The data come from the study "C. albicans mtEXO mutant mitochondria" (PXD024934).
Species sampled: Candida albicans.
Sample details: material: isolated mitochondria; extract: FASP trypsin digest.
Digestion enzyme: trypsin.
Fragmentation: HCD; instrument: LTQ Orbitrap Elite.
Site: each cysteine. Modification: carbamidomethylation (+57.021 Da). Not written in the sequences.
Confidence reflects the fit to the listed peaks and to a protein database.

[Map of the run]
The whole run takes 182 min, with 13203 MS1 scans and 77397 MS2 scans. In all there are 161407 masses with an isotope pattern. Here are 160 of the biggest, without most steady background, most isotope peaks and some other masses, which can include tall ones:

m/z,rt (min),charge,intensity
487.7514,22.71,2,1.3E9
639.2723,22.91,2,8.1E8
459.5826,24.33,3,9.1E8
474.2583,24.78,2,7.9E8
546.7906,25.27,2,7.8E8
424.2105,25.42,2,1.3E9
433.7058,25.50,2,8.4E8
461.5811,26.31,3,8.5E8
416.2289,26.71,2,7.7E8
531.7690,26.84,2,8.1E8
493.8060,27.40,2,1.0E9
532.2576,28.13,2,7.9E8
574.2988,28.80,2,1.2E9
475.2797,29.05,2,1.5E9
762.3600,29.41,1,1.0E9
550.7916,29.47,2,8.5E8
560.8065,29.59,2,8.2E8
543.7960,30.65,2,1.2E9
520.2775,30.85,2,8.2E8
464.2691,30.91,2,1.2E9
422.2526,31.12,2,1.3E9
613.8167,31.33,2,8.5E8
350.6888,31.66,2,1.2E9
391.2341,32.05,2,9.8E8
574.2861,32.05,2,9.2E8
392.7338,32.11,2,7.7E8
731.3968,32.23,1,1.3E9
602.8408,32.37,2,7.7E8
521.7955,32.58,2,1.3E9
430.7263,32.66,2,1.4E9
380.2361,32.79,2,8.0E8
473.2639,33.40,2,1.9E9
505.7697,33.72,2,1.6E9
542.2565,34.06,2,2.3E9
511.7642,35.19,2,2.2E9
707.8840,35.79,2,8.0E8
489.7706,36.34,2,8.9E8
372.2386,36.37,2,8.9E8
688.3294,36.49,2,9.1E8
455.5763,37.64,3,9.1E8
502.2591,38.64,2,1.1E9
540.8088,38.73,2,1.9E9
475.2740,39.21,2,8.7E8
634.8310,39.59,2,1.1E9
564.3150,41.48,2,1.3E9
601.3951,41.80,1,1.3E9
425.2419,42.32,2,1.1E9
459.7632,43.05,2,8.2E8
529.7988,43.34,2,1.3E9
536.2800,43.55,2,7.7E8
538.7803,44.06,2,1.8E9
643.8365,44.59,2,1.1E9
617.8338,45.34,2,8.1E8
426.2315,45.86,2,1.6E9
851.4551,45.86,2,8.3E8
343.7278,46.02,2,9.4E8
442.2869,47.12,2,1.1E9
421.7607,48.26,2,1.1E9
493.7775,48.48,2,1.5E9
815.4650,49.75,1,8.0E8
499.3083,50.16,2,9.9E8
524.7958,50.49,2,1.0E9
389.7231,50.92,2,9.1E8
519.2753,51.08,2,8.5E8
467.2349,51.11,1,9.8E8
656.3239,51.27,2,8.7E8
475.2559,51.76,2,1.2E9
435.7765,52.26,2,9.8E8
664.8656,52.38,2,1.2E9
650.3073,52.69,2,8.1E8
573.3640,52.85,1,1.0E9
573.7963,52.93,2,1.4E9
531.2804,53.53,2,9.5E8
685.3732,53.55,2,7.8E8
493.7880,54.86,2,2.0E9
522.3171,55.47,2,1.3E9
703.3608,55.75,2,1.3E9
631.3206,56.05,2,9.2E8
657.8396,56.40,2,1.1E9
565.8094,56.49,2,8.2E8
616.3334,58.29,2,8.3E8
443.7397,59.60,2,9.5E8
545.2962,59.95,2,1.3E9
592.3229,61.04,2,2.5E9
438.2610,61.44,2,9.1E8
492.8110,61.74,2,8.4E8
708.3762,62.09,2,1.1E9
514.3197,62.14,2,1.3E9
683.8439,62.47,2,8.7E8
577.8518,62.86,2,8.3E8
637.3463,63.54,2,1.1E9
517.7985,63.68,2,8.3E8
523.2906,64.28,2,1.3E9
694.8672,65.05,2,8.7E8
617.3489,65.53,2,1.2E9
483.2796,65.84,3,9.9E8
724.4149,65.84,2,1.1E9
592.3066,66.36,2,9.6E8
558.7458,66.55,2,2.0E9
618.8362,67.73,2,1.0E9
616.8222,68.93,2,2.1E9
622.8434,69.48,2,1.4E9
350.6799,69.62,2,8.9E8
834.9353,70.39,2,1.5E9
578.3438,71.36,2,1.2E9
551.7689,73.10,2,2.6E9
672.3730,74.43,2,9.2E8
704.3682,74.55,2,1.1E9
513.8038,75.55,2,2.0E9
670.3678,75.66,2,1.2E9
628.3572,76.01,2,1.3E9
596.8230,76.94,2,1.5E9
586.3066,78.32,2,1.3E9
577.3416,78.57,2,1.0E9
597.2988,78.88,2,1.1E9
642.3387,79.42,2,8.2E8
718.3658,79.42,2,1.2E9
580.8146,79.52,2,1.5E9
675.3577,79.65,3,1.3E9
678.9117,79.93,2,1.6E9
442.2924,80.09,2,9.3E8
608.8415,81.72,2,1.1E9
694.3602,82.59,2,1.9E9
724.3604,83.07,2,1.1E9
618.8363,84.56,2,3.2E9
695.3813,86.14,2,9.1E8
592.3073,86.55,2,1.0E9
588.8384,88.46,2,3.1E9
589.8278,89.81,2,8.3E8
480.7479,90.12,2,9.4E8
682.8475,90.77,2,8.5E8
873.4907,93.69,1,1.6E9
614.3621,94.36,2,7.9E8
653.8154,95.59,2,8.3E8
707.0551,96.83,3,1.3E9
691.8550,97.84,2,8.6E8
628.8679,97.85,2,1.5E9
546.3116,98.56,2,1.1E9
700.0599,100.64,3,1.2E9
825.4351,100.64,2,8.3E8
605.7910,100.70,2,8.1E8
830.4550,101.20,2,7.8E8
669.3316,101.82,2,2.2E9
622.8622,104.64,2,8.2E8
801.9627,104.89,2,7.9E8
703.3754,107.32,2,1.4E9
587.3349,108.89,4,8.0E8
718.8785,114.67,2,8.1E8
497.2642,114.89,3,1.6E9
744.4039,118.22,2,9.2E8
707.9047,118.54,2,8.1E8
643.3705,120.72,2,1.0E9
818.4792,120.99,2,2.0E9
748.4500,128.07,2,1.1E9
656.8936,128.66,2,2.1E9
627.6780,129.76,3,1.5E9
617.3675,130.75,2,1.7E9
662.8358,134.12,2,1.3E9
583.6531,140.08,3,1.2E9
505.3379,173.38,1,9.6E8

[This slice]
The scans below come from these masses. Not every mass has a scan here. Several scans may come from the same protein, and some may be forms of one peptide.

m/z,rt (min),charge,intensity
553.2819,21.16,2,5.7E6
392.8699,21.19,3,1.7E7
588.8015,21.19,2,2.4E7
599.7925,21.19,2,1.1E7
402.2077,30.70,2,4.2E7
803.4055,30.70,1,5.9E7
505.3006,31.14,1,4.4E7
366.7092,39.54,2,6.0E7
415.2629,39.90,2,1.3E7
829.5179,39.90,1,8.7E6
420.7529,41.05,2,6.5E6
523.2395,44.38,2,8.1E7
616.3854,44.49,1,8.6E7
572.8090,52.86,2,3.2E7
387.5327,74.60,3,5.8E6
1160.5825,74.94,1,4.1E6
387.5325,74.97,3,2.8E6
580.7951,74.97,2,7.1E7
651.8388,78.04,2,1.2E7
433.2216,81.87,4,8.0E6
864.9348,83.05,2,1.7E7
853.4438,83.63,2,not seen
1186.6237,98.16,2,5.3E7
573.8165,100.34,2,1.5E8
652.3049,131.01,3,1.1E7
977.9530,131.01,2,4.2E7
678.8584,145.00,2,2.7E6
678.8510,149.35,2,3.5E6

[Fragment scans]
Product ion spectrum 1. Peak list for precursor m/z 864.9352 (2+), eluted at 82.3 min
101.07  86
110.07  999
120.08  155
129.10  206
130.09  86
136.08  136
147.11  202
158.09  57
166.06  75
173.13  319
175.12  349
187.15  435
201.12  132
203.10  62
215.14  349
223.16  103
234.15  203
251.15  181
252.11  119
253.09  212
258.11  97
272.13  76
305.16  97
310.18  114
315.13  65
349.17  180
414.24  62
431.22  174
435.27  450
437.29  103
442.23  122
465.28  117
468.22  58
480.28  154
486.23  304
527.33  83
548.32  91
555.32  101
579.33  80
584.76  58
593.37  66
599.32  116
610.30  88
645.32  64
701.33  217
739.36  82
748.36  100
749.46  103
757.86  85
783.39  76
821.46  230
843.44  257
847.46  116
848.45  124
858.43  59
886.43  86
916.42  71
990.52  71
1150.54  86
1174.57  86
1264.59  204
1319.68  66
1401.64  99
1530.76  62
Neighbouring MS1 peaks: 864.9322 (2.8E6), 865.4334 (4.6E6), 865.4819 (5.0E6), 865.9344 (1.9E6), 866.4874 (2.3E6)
Annotated peaks: H immonium (110.07), F immonium (120.08), y1-H2O (129.10), y1-NH3 (130.09), y1 (147.11), a2 (187.15), b2 (215.14), LH-CO internal (223.16), y2 (234.15), LH internal (251.15), HN internal (252.11), HD internal (253.09), y3 (349.17), a4 (437.29), b4 (465.28), y4-H2O (468.22), y4 (486.23), b5 (579.33), y5 (599.32), PFLHD internal (610.30), y11^2 (701.33), b6 (739.36), b12^2 (748.36), y12^2 (757.86), y7 (843.44), b7 (886.43), y8 (990.52), y9 (1150.54), y10 (1264.59), y11 (1401.64)
Assignment: TILHNCFPFLHDSK, probability 99%
Protein: Uncharacterized protein (CAALFM_C703030WA, G1UAZ9)

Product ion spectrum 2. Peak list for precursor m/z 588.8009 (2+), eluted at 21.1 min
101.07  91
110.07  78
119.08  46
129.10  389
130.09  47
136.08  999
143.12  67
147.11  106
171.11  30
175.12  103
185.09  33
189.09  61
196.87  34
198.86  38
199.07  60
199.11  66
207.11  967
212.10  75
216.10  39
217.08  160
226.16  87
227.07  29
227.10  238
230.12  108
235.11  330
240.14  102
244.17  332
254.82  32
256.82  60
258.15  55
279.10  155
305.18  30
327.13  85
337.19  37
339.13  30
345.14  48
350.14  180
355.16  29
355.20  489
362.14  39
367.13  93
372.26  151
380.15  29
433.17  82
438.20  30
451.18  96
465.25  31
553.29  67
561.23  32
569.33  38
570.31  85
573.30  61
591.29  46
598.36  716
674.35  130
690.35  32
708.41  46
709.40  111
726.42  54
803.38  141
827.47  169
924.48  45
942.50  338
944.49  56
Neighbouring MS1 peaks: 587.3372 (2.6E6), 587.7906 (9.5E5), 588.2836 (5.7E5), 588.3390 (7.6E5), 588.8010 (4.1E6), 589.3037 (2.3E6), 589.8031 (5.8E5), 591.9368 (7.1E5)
Annotated peaks: Q immonium (101.07), y1-H2O (129.10), y1-NH3 (130.09), Y immonium (136.08), y1 (147.11), DT-CO internal (189.09), DT-H2O internal (199.07), PE-CO internal (199.11), a2 (207.11), TQ-H2O internal (212.10), DT internal (217.08), y2-H2O (226.16), PE internal (227.10), TQ internal (230.12), b2 (235.11), EK-H2O internal (240.14), y2 (244.17), EK internal (258.15), YD internal (279.10), DTQ-H2O internal (327.13), DTQ internal (345.14), b3 (350.14), QPE internal (355.16), y6-NH3^2 (355.20), YDT-H2O internal (362.14), y3 (372.26), YDT internal (380.15), b4-H2O (433.17), b4 (451.18), b5-H2O (561.23), y5 (598.36), y6-H2O (708.41), y6-NH3 (709.40), y6 (726.42), y7 (827.47), y8-H2O (924.48), y8 (942.50)
Assignment: AYDTQPEKPK, probability 99%
Protein: Uncharacterized protein (CAALFM_C703030WA, G1UAZ9)

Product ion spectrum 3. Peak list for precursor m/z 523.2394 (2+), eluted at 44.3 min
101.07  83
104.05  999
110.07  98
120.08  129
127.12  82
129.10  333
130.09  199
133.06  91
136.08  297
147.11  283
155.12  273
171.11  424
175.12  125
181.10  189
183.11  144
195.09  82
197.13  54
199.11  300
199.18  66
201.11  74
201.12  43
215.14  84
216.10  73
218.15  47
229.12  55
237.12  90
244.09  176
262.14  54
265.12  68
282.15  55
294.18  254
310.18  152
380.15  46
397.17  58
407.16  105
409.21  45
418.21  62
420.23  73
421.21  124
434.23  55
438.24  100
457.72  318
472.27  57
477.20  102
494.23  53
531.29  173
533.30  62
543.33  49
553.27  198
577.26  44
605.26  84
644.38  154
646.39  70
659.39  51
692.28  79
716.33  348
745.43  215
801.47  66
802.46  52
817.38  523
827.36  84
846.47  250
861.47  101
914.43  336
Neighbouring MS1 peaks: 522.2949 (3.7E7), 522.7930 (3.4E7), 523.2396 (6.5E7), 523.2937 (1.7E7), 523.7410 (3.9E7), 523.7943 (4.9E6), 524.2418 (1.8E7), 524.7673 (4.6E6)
Annotated peaks: Q immonium (101.07), M immonium (104.05), y1-H2O (129.10), y1-NH3 (130.09), Y immonium (136.08), y1 (147.11), a2 (201.11), DQ-CO internal (216.10), TY-CO internal (237.12), DQ internal (244.09), TY internal (265.12), y2 (310.18), TYD internal (380.15), YDQ internal (407.16), y3-H2O (420.23), y3-NH3 (421.21), y3 (438.24), y7^2 (457.72), PTYD internal (477.20), y4 (553.27), PTYDQ internal (605.26), y5 (716.33), y6 (817.38), y7 (914.43)
Assignment: MPTYDQYK, probability 99%
Protein: Uncharacterized protein (CAALFM_C703030WA, G1UAZ9)
Likely co-fragmented peptide: TPTTLINER, 2+, precursor 522.79. Ions: y1 (175.12), b2 (199.11), y3 (418.21), y4 (531.29), y5 (644.38), y6 (745.43), y7 (846.47)

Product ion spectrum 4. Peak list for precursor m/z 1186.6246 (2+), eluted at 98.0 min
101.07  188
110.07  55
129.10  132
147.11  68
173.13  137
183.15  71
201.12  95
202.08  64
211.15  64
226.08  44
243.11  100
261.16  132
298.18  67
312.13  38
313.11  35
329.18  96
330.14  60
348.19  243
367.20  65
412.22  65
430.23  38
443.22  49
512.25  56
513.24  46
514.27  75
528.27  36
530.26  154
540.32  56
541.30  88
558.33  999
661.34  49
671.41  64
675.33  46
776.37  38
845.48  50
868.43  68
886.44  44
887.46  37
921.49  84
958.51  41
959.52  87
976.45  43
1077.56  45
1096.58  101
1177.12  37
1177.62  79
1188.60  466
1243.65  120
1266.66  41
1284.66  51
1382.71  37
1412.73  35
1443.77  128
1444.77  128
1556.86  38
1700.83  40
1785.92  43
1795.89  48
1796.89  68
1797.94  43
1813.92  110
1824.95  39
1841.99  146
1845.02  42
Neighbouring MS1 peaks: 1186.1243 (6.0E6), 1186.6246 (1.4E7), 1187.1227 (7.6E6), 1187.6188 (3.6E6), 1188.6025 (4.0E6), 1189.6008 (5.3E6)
Annotated peaks: Q immonium (101.07), H immonium (110.07), y1-H2O (129.10), y1 (147.11), a2 (173.13), IP-CO internal (183.15), b2 (201.12), NS internal (202.08), IP internal (211.15), QN internal (243.11), y2 (261.16), SIP internal (298.18), QNS-H2O internal (312.13), b3 (329.18), QNS internal (330.14), y3 (348.19), PLSN internal (412.22), b4 (443.22), b5-H2O (512.25), b5 (530.26), y5-H2O (540.32), y5-NH3 (541.30), y5 (558.33), y6 (671.41), y8 (845.48), y17^2 (921.49), y9 (959.52), y20-NH3^2 (1077.56), y10 (1096.58), precursor-H2O^2 (1177.12), precursor-NH3^2 (1177.62), y11 (1243.65), b13 (1412.73), y13 (1443.77), y13+i (1444.77), y14 (1556.86), b16 (1700.83), a17 (1785.92), b17-H2O (1795.89), b17-NH3 (1796.89), b17 (1813.92), y17-NH3 (1824.95), y17 (1841.99)
Assignment: SLQNSPSTISIFHNSSIPLSNK picked at isotope +1, probability 99%
Protein: Uncharacterized protein (CAALFM_C703030WA, G1UAZ9)

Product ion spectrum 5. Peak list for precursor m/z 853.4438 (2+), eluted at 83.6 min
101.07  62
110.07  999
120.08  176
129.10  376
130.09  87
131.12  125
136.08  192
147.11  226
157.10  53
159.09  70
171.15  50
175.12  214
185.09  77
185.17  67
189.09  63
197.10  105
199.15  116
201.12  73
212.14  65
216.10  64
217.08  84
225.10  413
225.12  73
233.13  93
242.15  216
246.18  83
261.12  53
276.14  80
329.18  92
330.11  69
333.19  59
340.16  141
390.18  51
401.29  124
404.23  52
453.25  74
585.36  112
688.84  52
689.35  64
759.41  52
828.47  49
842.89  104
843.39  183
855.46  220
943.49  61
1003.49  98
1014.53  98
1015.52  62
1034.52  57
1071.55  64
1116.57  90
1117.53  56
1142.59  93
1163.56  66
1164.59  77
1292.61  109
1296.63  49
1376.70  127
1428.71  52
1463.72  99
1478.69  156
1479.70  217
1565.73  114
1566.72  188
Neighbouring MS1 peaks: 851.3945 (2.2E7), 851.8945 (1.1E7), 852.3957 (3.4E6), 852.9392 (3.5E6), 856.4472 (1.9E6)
Annotated peaks: Q immonium (101.07), H immonium (110.07), F immonium (120.08), y1-H2O (129.10), y1-NH3 (130.09), Y immonium (136.08), y1 (147.11), b2-NH3 (225.12), b2 (242.15), b3 (329.18), y11^2 (688.84), y11^2+i (689.35), y6 (759.41), y8 (1003.49), y9 (1116.57), y11 (1376.70), y12 (1463.72)
Assignment: IQSPYLDESQFHIK picked at isotope +1, probability 70%; or anything else, probability 30%
Protein: L-type lectin-like domain-containing protein (CAALFM_C207810WA, Q5A2K5), if the peptide is right

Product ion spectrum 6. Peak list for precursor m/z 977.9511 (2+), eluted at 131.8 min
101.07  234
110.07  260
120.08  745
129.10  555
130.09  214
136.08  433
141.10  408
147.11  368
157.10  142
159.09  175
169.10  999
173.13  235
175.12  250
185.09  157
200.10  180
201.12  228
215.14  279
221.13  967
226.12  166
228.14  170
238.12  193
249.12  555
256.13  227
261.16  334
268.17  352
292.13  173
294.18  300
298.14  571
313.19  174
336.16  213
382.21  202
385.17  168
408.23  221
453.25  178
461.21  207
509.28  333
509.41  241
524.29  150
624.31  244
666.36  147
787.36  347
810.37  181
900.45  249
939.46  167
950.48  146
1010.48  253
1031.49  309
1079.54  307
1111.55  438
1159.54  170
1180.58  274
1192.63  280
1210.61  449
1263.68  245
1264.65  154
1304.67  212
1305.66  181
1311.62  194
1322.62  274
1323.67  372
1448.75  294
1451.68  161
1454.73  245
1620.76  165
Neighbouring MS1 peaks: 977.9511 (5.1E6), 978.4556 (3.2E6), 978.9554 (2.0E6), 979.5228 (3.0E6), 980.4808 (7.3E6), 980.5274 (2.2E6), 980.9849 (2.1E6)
Annotated peaks: Q immonium (101.07), F immonium (120.08), y1-H2O (129.10), y1-NH3 (130.09), Y immonium (136.08), y1 (147.11), a2 (221.13), SPA-H2O internal (238.12), b2 (249.12), SPA internal (256.13), y2 (261.16), PAE internal (298.14), b3 (336.16), SPAE internal (385.17), y3 (408.23), PAEY internal (461.21), y4 (509.28), y5 (624.31), y6 (787.36), y13^2 (810.37), y7 (900.45), y8 (1031.49), y9 (1159.54), y10 (1322.62), y11 (1451.68)
Assignment: TFSPAEYQMIYDTFNK, probability 99%
Protein: Uncharacterized protein (CAALFM_C703030WA, G1UAZ9)

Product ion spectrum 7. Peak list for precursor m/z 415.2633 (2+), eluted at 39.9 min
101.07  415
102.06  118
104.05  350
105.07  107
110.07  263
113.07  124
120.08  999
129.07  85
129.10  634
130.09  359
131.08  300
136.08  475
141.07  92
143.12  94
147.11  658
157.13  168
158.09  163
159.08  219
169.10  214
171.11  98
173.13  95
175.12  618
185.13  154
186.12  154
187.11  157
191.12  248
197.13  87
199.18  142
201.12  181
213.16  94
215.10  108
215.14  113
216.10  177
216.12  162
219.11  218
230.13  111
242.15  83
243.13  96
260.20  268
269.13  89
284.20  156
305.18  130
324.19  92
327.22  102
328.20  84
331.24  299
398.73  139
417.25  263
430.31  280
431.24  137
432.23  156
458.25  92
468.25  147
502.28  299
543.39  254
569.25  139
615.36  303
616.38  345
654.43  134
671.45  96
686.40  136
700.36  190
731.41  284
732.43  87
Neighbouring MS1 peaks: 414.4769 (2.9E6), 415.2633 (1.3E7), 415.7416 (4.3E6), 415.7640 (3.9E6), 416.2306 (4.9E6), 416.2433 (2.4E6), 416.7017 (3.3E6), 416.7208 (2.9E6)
Annotated peaks: Q immonium (101.07), y1-H2O (129.10), y1-NH3 (130.09), a2 (131.08), b2-H2O (141.07), y1 (147.11), b2 (159.08), y2 (260.20), b3-H2O (269.13), IVA internal (284.20), y3 (331.24), y4 (430.31), y5 (543.39), y6-NH3 (654.43), y6 (671.45)
Assignment: ASQIVALK, probability 99%
Protein: L-type lectin-like domain-containing protein (CAALFM_C207810WA, Q5A2K5)

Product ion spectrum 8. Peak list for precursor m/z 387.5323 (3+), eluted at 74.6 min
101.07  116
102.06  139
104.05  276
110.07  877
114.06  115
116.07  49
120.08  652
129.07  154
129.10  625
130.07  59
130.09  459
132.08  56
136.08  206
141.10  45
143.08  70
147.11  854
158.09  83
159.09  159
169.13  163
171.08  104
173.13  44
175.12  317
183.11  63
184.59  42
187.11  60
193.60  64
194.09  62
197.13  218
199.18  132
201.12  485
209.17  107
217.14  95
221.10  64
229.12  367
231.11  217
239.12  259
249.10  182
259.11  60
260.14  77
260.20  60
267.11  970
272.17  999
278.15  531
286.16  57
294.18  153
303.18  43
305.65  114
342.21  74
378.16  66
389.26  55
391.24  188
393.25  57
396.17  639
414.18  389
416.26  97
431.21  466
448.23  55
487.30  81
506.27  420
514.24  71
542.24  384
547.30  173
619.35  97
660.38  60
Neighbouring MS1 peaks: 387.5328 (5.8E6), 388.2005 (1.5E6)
Annotated peaks: Q immonium (101.07), E immonium (102.06), M immonium (104.05), H immonium (110.07), F immonium (120.08), y1-H2O (129.10), y1-NH3 (130.09), y1 (147.11), ID-CO internal (201.12), ID internal (229.12), a2 (239.12), b2-H2O (249.10), y2-H2O (260.14), b2 (267.11), y2 (278.15), IDL internal (342.21), y3 (391.24), b3-H2O (396.17), b3 (414.18), y4 (506.27), a4 (514.24), b4 (542.24), y5 (619.35)
Assignment: HEFQIDLMK, probability 99%
Protein: Uncharacterized protein (CAALFM_C703030WA, G1UAZ9)

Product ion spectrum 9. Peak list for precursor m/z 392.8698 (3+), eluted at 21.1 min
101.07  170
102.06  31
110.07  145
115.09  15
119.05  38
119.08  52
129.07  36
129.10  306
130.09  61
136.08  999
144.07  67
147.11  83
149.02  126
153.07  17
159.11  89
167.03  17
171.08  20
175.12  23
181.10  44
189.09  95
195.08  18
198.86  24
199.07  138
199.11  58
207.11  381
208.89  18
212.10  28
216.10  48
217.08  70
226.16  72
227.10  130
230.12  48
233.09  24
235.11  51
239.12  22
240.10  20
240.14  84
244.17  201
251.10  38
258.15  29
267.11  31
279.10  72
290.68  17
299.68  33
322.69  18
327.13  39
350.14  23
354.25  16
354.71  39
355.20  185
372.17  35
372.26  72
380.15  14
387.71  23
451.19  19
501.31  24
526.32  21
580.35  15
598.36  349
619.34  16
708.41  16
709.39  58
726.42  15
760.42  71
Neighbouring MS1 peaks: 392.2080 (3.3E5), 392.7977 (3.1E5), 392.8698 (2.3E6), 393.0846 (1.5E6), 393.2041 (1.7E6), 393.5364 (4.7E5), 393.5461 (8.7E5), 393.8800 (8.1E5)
Same neutral mass as scan 2, in a different charge state and at about the same time. Recurring here: scan 2's b2, b3, b4, y1, y2, y3, y5 and y6.
Annotated peaks: Q immonium (101.07), E immonium (102.06), y1-H2O (129.10), y1-NH3 (130.09), Y immonium (136.08), y1 (147.11), DT-CO internal (189.09), DT-H2O internal (199.07), PE-CO internal (199.11), a2 (207.11), TQ-H2O internal (212.10), DT internal (217.08), y2-H2O (226.16), PE internal (227.10), TQ internal (230.12), b2 (235.11), EK-H2O internal (240.14), y2 (244.17), YD-CO internal (251.10), EK internal (258.15), YD internal (279.10), y5-H2O^2 (290.68), y5^2 (299.68), b3 (350.14), y3-H2O (354.25), y6-H2O^2 (354.71), y6-NH3^2 (355.20), y3 (372.26), YDT internal (380.15), b4 (451.19), y4 (501.31), y5-H2O (580.35), y5 (598.36), y6-H2O (708.41), y6-NH3 (709.39), y6 (726.42)
Assignment: AYDTQPEKPK, probability 99%
Protein: Uncharacterized protein (CAALFM_C703030WA, G1UAZ9)

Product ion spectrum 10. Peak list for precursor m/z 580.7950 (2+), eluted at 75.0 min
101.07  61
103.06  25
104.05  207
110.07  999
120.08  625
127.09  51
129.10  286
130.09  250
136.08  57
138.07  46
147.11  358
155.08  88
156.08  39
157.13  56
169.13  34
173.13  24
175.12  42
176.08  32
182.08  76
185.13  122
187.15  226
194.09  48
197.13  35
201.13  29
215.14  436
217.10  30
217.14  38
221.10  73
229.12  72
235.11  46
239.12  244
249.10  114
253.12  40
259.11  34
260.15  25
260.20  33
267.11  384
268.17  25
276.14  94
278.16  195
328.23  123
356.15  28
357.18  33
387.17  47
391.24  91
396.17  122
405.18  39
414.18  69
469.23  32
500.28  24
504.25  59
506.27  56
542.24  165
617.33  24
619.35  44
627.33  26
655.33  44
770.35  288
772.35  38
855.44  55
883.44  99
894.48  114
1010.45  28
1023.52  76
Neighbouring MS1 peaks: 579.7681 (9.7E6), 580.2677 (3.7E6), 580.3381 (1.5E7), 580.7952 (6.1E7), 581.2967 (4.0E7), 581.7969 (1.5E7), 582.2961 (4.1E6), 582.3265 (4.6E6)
The same neutral mass as scan 8, in a different charge state and at about the same time. Recurring here: that scan's b2, b3, b4, y1, y2, y3, y4 and y5.
Annotated peaks: Q immonium (101.07), M immonium (104.05), H immonium (110.07), F immonium (120.08), y1-H2O (129.10), y1-NH3 (130.09), y1 (147.11), ID-CO internal (201.13), ID internal (229.12), a2 (239.12), b2-H2O (249.10), y2-H2O (260.15), b2 (267.11), FQ internal (276.14), y2 (278.16), QID internal (357.18), EFQ-H2O internal (387.17), y3 (391.24), b3-H2O (396.17), EFQ internal (405.18), b3 (414.18), FQID internal (504.25), y4 (506.27), b4 (542.24), y5 (619.35), a5 (627.33), b5 (655.33), b6 (770.35), a7 (855.44), b7 (883.44), y7 (894.48), y8 (1023.52)
Assignment: HEFQIDLMK, probability 99%
Protein: Uncharacterized protein (CAALFM_C703030WA, G1UAZ9)

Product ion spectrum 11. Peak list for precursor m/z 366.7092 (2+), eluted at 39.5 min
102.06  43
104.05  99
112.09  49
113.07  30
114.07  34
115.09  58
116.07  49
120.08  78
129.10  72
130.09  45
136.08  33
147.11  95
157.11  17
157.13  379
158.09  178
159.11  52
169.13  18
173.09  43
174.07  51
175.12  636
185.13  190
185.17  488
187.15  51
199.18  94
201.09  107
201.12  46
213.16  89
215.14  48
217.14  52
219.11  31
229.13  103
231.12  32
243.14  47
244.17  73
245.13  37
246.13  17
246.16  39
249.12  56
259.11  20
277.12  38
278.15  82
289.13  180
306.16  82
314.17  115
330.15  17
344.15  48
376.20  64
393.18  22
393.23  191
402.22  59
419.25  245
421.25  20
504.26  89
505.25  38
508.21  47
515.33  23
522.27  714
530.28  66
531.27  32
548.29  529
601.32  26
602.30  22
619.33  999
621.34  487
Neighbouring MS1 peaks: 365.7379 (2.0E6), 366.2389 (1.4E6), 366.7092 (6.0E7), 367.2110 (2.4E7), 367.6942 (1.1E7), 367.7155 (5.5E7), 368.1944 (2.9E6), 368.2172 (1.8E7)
Annotated peaks: -
Assignment: unassigned

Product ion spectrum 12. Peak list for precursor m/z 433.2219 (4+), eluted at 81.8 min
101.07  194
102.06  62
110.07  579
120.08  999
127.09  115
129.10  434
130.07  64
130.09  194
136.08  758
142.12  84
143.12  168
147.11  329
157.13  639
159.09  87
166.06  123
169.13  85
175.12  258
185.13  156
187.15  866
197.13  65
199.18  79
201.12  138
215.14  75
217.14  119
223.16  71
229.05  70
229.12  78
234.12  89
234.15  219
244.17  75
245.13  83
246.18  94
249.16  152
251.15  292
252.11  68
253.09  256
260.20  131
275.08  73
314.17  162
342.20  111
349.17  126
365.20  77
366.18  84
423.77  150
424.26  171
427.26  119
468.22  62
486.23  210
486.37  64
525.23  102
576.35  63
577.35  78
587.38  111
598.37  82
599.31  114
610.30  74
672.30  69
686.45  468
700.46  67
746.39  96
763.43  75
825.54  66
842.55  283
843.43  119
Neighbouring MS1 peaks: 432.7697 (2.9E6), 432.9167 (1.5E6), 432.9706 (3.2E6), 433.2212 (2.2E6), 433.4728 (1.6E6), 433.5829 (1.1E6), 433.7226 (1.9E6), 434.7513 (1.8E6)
Annotated peaks: H immonium (110.07), F immonium (120.08), y1-H2O (129.10), y1-NH3 (130.09), y1 (147.11), a2 (187.15), b2-H2O (197.13), b2 (215.14), y2 (234.15), y3 (349.17), LHN internal (365.20), LHD internal (366.18), y4-H2O (468.22), y4 (486.23), LHNC internal (525.23), PFLHD internal (610.30), y6 (746.39)
Assignment: TILHNCFPFLHDSK picked at isotope +1, probability 99%
Protein: Uncharacterized protein (CAALFM_C703030WA, G1UAZ9)

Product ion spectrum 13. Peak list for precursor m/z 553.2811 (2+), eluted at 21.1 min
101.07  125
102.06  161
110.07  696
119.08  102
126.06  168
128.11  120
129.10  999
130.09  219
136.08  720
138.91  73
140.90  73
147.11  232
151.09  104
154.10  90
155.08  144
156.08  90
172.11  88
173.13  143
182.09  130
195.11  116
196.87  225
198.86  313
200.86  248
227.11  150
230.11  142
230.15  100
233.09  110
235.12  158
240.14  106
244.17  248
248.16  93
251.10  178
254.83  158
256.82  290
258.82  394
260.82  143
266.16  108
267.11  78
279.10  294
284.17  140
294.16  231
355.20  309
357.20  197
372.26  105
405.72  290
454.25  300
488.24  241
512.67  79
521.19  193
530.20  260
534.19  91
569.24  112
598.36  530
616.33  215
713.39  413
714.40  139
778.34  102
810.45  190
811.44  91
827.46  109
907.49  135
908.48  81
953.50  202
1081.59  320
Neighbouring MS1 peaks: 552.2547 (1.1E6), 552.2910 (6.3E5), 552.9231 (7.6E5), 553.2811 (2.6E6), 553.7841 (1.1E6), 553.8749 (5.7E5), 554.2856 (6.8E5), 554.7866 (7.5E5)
Relative to scan 2, this peptide measures about 71.04 Da lighter. The two peak together, so the shorter may have broken off the longer in the ion source. Recurring here: that scan's y1, y2, y3, y5 and y7. Shifted by that mass: that scan's b3 to 279.10 (b2 here).
Annotated peaks: Q immonium (101.07), E immonium (102.06), y1-H2O (129.10), y1-NH3 (130.09), Y immonium (136.08), y1 (147.11), y2 (244.17), a2 (251.10), b2 (279.10), y6-NH3^2 (355.20), y3 (372.26), y7-NH3^2 (405.72), y5 (598.36), y7 (827.46)
Assignment: YDTQPEKPK, probability 99%
Protein: Uncharacterized protein (CAALFM_C703030WA, G1UAZ9)

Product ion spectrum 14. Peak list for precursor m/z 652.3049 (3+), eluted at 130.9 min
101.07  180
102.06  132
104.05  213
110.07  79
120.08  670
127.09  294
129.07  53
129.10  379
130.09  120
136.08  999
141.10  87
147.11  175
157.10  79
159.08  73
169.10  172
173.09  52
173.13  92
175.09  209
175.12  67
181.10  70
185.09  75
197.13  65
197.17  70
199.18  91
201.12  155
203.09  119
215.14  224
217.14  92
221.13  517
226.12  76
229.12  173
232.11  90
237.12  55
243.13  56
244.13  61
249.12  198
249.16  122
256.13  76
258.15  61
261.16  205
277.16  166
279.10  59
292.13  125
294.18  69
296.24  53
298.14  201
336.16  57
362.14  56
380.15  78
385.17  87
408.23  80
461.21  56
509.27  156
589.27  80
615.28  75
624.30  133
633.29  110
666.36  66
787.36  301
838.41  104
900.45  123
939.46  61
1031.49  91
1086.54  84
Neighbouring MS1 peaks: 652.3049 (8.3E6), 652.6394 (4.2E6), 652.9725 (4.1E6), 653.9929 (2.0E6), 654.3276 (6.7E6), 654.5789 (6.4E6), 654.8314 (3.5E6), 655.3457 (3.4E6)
The same neutral mass as scan 6, at another charge. The peaks in common include that scan's y1, y2, y3, y4, y5, y6, y7 and y8.
Annotated peaks: Q immonium (101.07), E immonium (102.06), M immonium (104.05), F immonium (120.08), y1-H2O (129.10), y1-NH3 (130.09), Y immonium (136.08), PA-CO internal (141.10), y1 (147.11), SP-CO internal (157.10), PA internal (169.10), SP internal (185.09), a2 (221.13), y2-NH3 (244.13), b2 (249.12), IY-CO internal (249.16), SPA internal (256.13), y2 (261.16), IY internal (277.16), YD internal (279.10), YQ internal (292.13), PAE internal (298.14), b3 (336.16), YDT-H2O internal (362.14), YDT internal (380.15), SPAE internal (385.17), y3 (408.23), PAEY internal (461.21), y4 (509.27), PAEYQ internal (589.27), b6-H2O (615.28), y5 (624.30), b6 (633.29), y6 (787.36), y7 (900.45), y8 (1031.49)
Assignment: TFSPAEYQMIYDTFNK, probability 99%
Protein: Uncharacterized protein (CAALFM_C703030WA, G1UAZ9)

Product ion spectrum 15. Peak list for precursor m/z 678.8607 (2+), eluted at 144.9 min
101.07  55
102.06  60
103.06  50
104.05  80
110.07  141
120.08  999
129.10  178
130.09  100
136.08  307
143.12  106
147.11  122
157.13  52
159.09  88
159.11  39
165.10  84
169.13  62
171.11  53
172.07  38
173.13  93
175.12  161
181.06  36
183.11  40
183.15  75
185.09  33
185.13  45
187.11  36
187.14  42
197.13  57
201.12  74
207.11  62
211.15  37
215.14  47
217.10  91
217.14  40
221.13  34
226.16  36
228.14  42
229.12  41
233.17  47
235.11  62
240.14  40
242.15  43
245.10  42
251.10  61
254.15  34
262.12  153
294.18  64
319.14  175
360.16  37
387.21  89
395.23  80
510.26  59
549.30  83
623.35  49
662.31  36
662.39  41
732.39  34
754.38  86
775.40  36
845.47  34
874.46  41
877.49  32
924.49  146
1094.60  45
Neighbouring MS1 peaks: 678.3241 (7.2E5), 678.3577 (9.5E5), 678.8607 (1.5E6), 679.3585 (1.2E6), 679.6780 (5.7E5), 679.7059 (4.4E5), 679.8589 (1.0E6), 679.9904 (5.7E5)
Annotated peaks: M immonium (104.05), F immonium (120.08), y1-H2O (129.10), y1-NH3 (130.09), GL-CO internal (143.12), y1 (147.11), GL internal (171.11), NG internal (172.07), LD-CO internal (201.12), GLG internal (228.14), LD internal (229.12), b2-NH3 (245.10), b2 (262.12), y2 (294.18), b3 (319.14), MLD internal (360.16), y3 (395.23), y4 (510.26), y5 (623.35), y6 (754.38), y8 (924.49), y10 (1094.60)
Assignment: FNGLGIMLDTFK picked at isotope +1, probability 99%
Protein: L-type lectin-like domain-containing protein (CAALFM_C207810WA, Q5A2K5)

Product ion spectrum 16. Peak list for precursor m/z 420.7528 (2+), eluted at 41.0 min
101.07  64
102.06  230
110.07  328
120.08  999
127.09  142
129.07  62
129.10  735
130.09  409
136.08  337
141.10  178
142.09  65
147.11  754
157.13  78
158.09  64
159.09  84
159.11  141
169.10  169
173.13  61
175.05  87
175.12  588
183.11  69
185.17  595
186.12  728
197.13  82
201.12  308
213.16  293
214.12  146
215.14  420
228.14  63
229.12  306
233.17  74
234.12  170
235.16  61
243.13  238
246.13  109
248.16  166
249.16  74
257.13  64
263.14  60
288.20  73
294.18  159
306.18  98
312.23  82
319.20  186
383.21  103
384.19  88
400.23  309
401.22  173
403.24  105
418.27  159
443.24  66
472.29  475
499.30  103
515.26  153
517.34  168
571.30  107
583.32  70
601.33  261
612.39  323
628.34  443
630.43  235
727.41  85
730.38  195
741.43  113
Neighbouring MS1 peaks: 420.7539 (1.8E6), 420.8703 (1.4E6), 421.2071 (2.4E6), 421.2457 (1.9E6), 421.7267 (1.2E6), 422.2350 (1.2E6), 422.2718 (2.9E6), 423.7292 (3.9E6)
Annotated peaks: Q immonium (101.07), E immonium (102.06), y1-NH3 (158.09), y1 (175.12), a2 (201.12), b2 (229.12), y3-NH3 (383.21), y3 (400.23), y4 (499.30), y5 (612.39), y6 (741.43)
Assignment: VELVPQR, probability 80%; or LVINPER, probability 10%
Protein: L-type lectin-like domain-containing protein (CAALFM_C207810WA, Q5A2K5), if the peptide is right

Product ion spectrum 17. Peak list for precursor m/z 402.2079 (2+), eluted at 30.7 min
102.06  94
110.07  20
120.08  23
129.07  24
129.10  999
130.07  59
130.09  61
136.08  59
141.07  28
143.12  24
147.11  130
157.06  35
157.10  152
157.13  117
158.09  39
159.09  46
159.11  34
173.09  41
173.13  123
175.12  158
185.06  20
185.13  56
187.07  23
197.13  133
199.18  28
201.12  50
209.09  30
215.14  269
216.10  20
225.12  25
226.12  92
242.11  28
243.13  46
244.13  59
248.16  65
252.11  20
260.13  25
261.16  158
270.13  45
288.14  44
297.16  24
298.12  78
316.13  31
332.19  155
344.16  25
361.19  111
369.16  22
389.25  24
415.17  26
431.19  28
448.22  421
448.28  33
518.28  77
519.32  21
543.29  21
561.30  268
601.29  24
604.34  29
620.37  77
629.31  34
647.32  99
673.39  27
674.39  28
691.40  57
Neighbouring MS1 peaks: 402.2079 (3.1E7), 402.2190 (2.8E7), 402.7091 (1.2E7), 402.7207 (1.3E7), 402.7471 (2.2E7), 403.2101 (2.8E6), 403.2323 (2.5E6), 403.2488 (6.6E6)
Annotated peaks: E immonium (102.06), a2 (129.10), y1-NH3 (130.09), y1 (147.11), b2 (157.10), W immonium (159.09), y2-NH3 (244.13), y2 (261.16), y3 (332.19), y4 (518.28), y5-H2O (629.31), y5 (647.32)
Assignment: GVEWANK, probability 99%
Protein: Uncharacterized protein (CAALFM_C703030WA, G1UAZ9)

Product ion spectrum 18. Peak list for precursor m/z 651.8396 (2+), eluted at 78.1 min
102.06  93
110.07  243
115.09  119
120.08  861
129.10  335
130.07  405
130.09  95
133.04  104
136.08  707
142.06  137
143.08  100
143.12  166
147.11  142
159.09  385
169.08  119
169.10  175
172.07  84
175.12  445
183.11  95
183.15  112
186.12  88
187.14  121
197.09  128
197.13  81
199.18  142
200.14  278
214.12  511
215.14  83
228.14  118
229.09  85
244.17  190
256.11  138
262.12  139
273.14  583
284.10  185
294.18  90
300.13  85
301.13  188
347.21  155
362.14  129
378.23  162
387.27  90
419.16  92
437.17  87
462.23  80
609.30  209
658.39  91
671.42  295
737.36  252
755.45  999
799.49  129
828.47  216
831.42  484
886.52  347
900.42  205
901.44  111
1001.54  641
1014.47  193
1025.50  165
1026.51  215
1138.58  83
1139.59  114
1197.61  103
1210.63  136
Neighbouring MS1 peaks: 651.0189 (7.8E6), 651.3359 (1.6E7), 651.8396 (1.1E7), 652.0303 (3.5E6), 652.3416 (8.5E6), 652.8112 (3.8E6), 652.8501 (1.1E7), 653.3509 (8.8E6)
Annotated peaks: W immonium (159.09), y1 (175.12), a2 (273.14), b2-NH3 (284.10), QGN internal (300.13), b2 (301.13), y3 (387.27), y6 (671.42), y7 (799.49), y8 (886.52), y9 (1001.54)
Assignment: NWDSQGNLLVR picked at isotope +1, probability 99%
Protein: L-type lectin-like domain-containing protein (CAALFM_C207810WA, Q5A2K5)

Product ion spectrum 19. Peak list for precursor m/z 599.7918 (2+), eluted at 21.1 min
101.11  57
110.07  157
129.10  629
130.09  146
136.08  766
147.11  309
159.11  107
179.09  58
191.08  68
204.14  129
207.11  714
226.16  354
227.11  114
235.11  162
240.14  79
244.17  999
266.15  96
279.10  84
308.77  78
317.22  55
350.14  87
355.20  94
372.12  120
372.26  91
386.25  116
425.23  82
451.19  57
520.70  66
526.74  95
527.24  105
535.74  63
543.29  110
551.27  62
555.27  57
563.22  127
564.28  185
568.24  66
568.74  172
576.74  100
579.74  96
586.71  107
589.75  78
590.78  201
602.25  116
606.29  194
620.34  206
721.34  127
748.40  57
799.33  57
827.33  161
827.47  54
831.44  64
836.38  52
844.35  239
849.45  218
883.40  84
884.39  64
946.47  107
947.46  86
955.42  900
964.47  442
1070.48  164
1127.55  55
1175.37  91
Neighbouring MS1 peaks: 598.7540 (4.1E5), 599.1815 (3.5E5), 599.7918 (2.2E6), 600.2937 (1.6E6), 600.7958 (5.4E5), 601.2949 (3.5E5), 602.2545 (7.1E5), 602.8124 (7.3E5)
Compared with scan 9, the neutral mass is about 21.98 Da heavier. Shared peaks include that scan's b2, b3, b4, y1, y2 and y3. Shifted by that mass: that scan's y5 to 620.34, y6 to 748.40.
Annotated peaks: K immonium (101.11), y1-H2O (129.10), y1-NH3 (130.09), Y immonium (136.08), y1 (147.11), a2 (207.11), y2-H2O (226.16), b2 (235.11), y2 (244.17), YD internal (279.10), b3 (350.14), y3 (372.26), y7^2 (425.23), b4 (451.19), b9^2 (526.74), b9^2+i (527.24), y9-H2O^2 (555.27), y9^2 (564.28), y5 (620.34), y6 (748.40), a7 (799.33), b7 (827.33), y7-H2O (831.44), y7 (849.45), y8-H2O (946.47), y8-NH3 (947.46), b8 (955.42), y8 (964.47), y9 (1127.55)
Assignment: AYDTQPEKPK and a sodium ion in place of a proton (+21.982 Da), position not fixed by the fragments, probability 90%
Protein: Uncharacterized protein (CAALFM_C703030WA, G1UAZ9)

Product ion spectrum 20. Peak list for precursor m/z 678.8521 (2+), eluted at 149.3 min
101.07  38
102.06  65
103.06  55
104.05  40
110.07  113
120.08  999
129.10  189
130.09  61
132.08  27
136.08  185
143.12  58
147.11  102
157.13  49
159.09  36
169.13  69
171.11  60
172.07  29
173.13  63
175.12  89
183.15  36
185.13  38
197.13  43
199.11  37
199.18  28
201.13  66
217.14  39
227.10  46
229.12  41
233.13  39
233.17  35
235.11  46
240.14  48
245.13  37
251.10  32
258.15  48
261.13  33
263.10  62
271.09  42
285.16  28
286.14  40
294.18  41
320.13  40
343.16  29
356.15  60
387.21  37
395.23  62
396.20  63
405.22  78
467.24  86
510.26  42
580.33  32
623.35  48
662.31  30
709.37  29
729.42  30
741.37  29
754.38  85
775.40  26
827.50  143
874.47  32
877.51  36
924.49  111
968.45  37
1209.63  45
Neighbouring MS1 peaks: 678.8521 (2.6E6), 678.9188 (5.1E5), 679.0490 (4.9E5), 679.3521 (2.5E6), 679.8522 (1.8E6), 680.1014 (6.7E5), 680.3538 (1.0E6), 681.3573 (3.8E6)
Annotated peaks: M immonium (104.05), F immonium (120.08), y1-H2O (129.10), y1-NH3 (130.09), GL-CO internal (143.12), y1 (147.11), GL internal (171.11), LD-CO internal (201.13), LD internal (229.12), a2 (235.11), b2 (263.10), N[Deamidated]GL internal (286.14), y2 (294.18), b3 (320.13), N[Deamidated]GLG internal (343.16), y3 (395.23), y4 (510.26), y5 (623.35), y6 (754.38), y8 (924.49), y11 (1209.63)
Assignment: FN[Deamidated]GLGIMLDTFK, probability 99%
Protein: L-type lectin-like domain-containing protein (CAALFM_C207810WA, Q5A2K5)

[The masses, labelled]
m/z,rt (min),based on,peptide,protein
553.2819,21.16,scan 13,YDTQPEKPK,Uncharacterized protein (G1UAZ9)
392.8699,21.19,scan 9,AYDTQPEKPK,Uncharacterized protein (G1UAZ9)
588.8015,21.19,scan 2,AYDTQPEKPK,Uncharacterized protein (G1UAZ9)
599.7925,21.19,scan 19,"AYDTQPEKPK and a sodium ion in place of a proton (+21.982 Da), position not fixed by the fragments",Uncharacterized protein (G1UAZ9)
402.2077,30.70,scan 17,GVEWANK,Uncharacterized protein (G1UAZ9)
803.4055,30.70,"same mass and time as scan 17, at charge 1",GVEWANK,Uncharacterized protein (G1UAZ9)
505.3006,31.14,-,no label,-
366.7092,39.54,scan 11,no label,-
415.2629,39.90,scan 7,ASQIVALK,L-type lectin-like domain-containing protein (Q5A2K5)
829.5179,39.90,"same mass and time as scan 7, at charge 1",ASQIVALK,L-type lectin-like domain-containing protein (Q5A2K5)
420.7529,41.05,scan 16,VELVPQR (uncertain),"L-type lectin-like domain-containing protein (Q5A2K5), if the peptide is right"
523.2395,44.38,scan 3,MPTYDQYK,Uncharacterized protein (G1UAZ9)
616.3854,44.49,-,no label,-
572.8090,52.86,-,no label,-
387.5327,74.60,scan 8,HEFQIDLMK,Uncharacterized protein (G1UAZ9)
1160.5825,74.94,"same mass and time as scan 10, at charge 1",HEFQIDLMK,Uncharacterized protein (G1UAZ9)
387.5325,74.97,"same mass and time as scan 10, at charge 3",HEFQIDLMK,Uncharacterized protein (G1UAZ9)
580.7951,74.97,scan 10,HEFQIDLMK,Uncharacterized protein (G1UAZ9)
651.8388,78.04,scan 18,NWDSQGNLLVR picked at isotope +1,L-type lectin-like domain-containing protein (Q5A2K5)
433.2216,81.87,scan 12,TILHNCFPFLHDSK picked at isotope +1,Uncharacterized protein (G1UAZ9)
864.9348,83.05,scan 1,TILHNCFPFLHDSK,Uncharacterized protein (G1UAZ9)
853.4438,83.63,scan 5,IQSPYLDESQFHIK picked at isotope +1 (uncertain),"L-type lectin-like domain-containing protein (Q5A2K5), if the peptide is right"
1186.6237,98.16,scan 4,SLQNSPSTISIFHNSSIPLSNK picked at isotope +1,Uncharacterized protein (G1UAZ9)
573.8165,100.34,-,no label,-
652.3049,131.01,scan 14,TFSPAEYQMIYDTFNK,Uncharacterized protein (G1UAZ9)
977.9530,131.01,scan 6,TFSPAEYQMIYDTFNK,Uncharacterized protein (G1UAZ9)
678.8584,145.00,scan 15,FNGLGIMLDTFK picked at isotope +1,L-type lectin-like domain-containing protein (Q5A2K5)
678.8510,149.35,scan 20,FN[Deamidated]GLGIMLDTFK,L-type lectin-like domain-containing protein (Q5A2K5)

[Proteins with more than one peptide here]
- Scans 1, 2, 3, 4, 6, 8, 9, 10, 12, 13, 14, 17 and 19: 8 peptides of Uncharacterized protein (CAALFM_C703030WA, G1UAZ9). These scans cover residues 6-27, 35-53, 56-63, 77-90 and 105-127 of its 172 residues.
- Scans 7, 15, 18 and 20: 3 peptides of L-type lectin-like domain-containing protein (CAALFM_C207810WA, Q5A2K5). These scans cover residues 57-64, 87-97 and 169-180 of its 436 residues. Scans 5 and 16 may belong here too.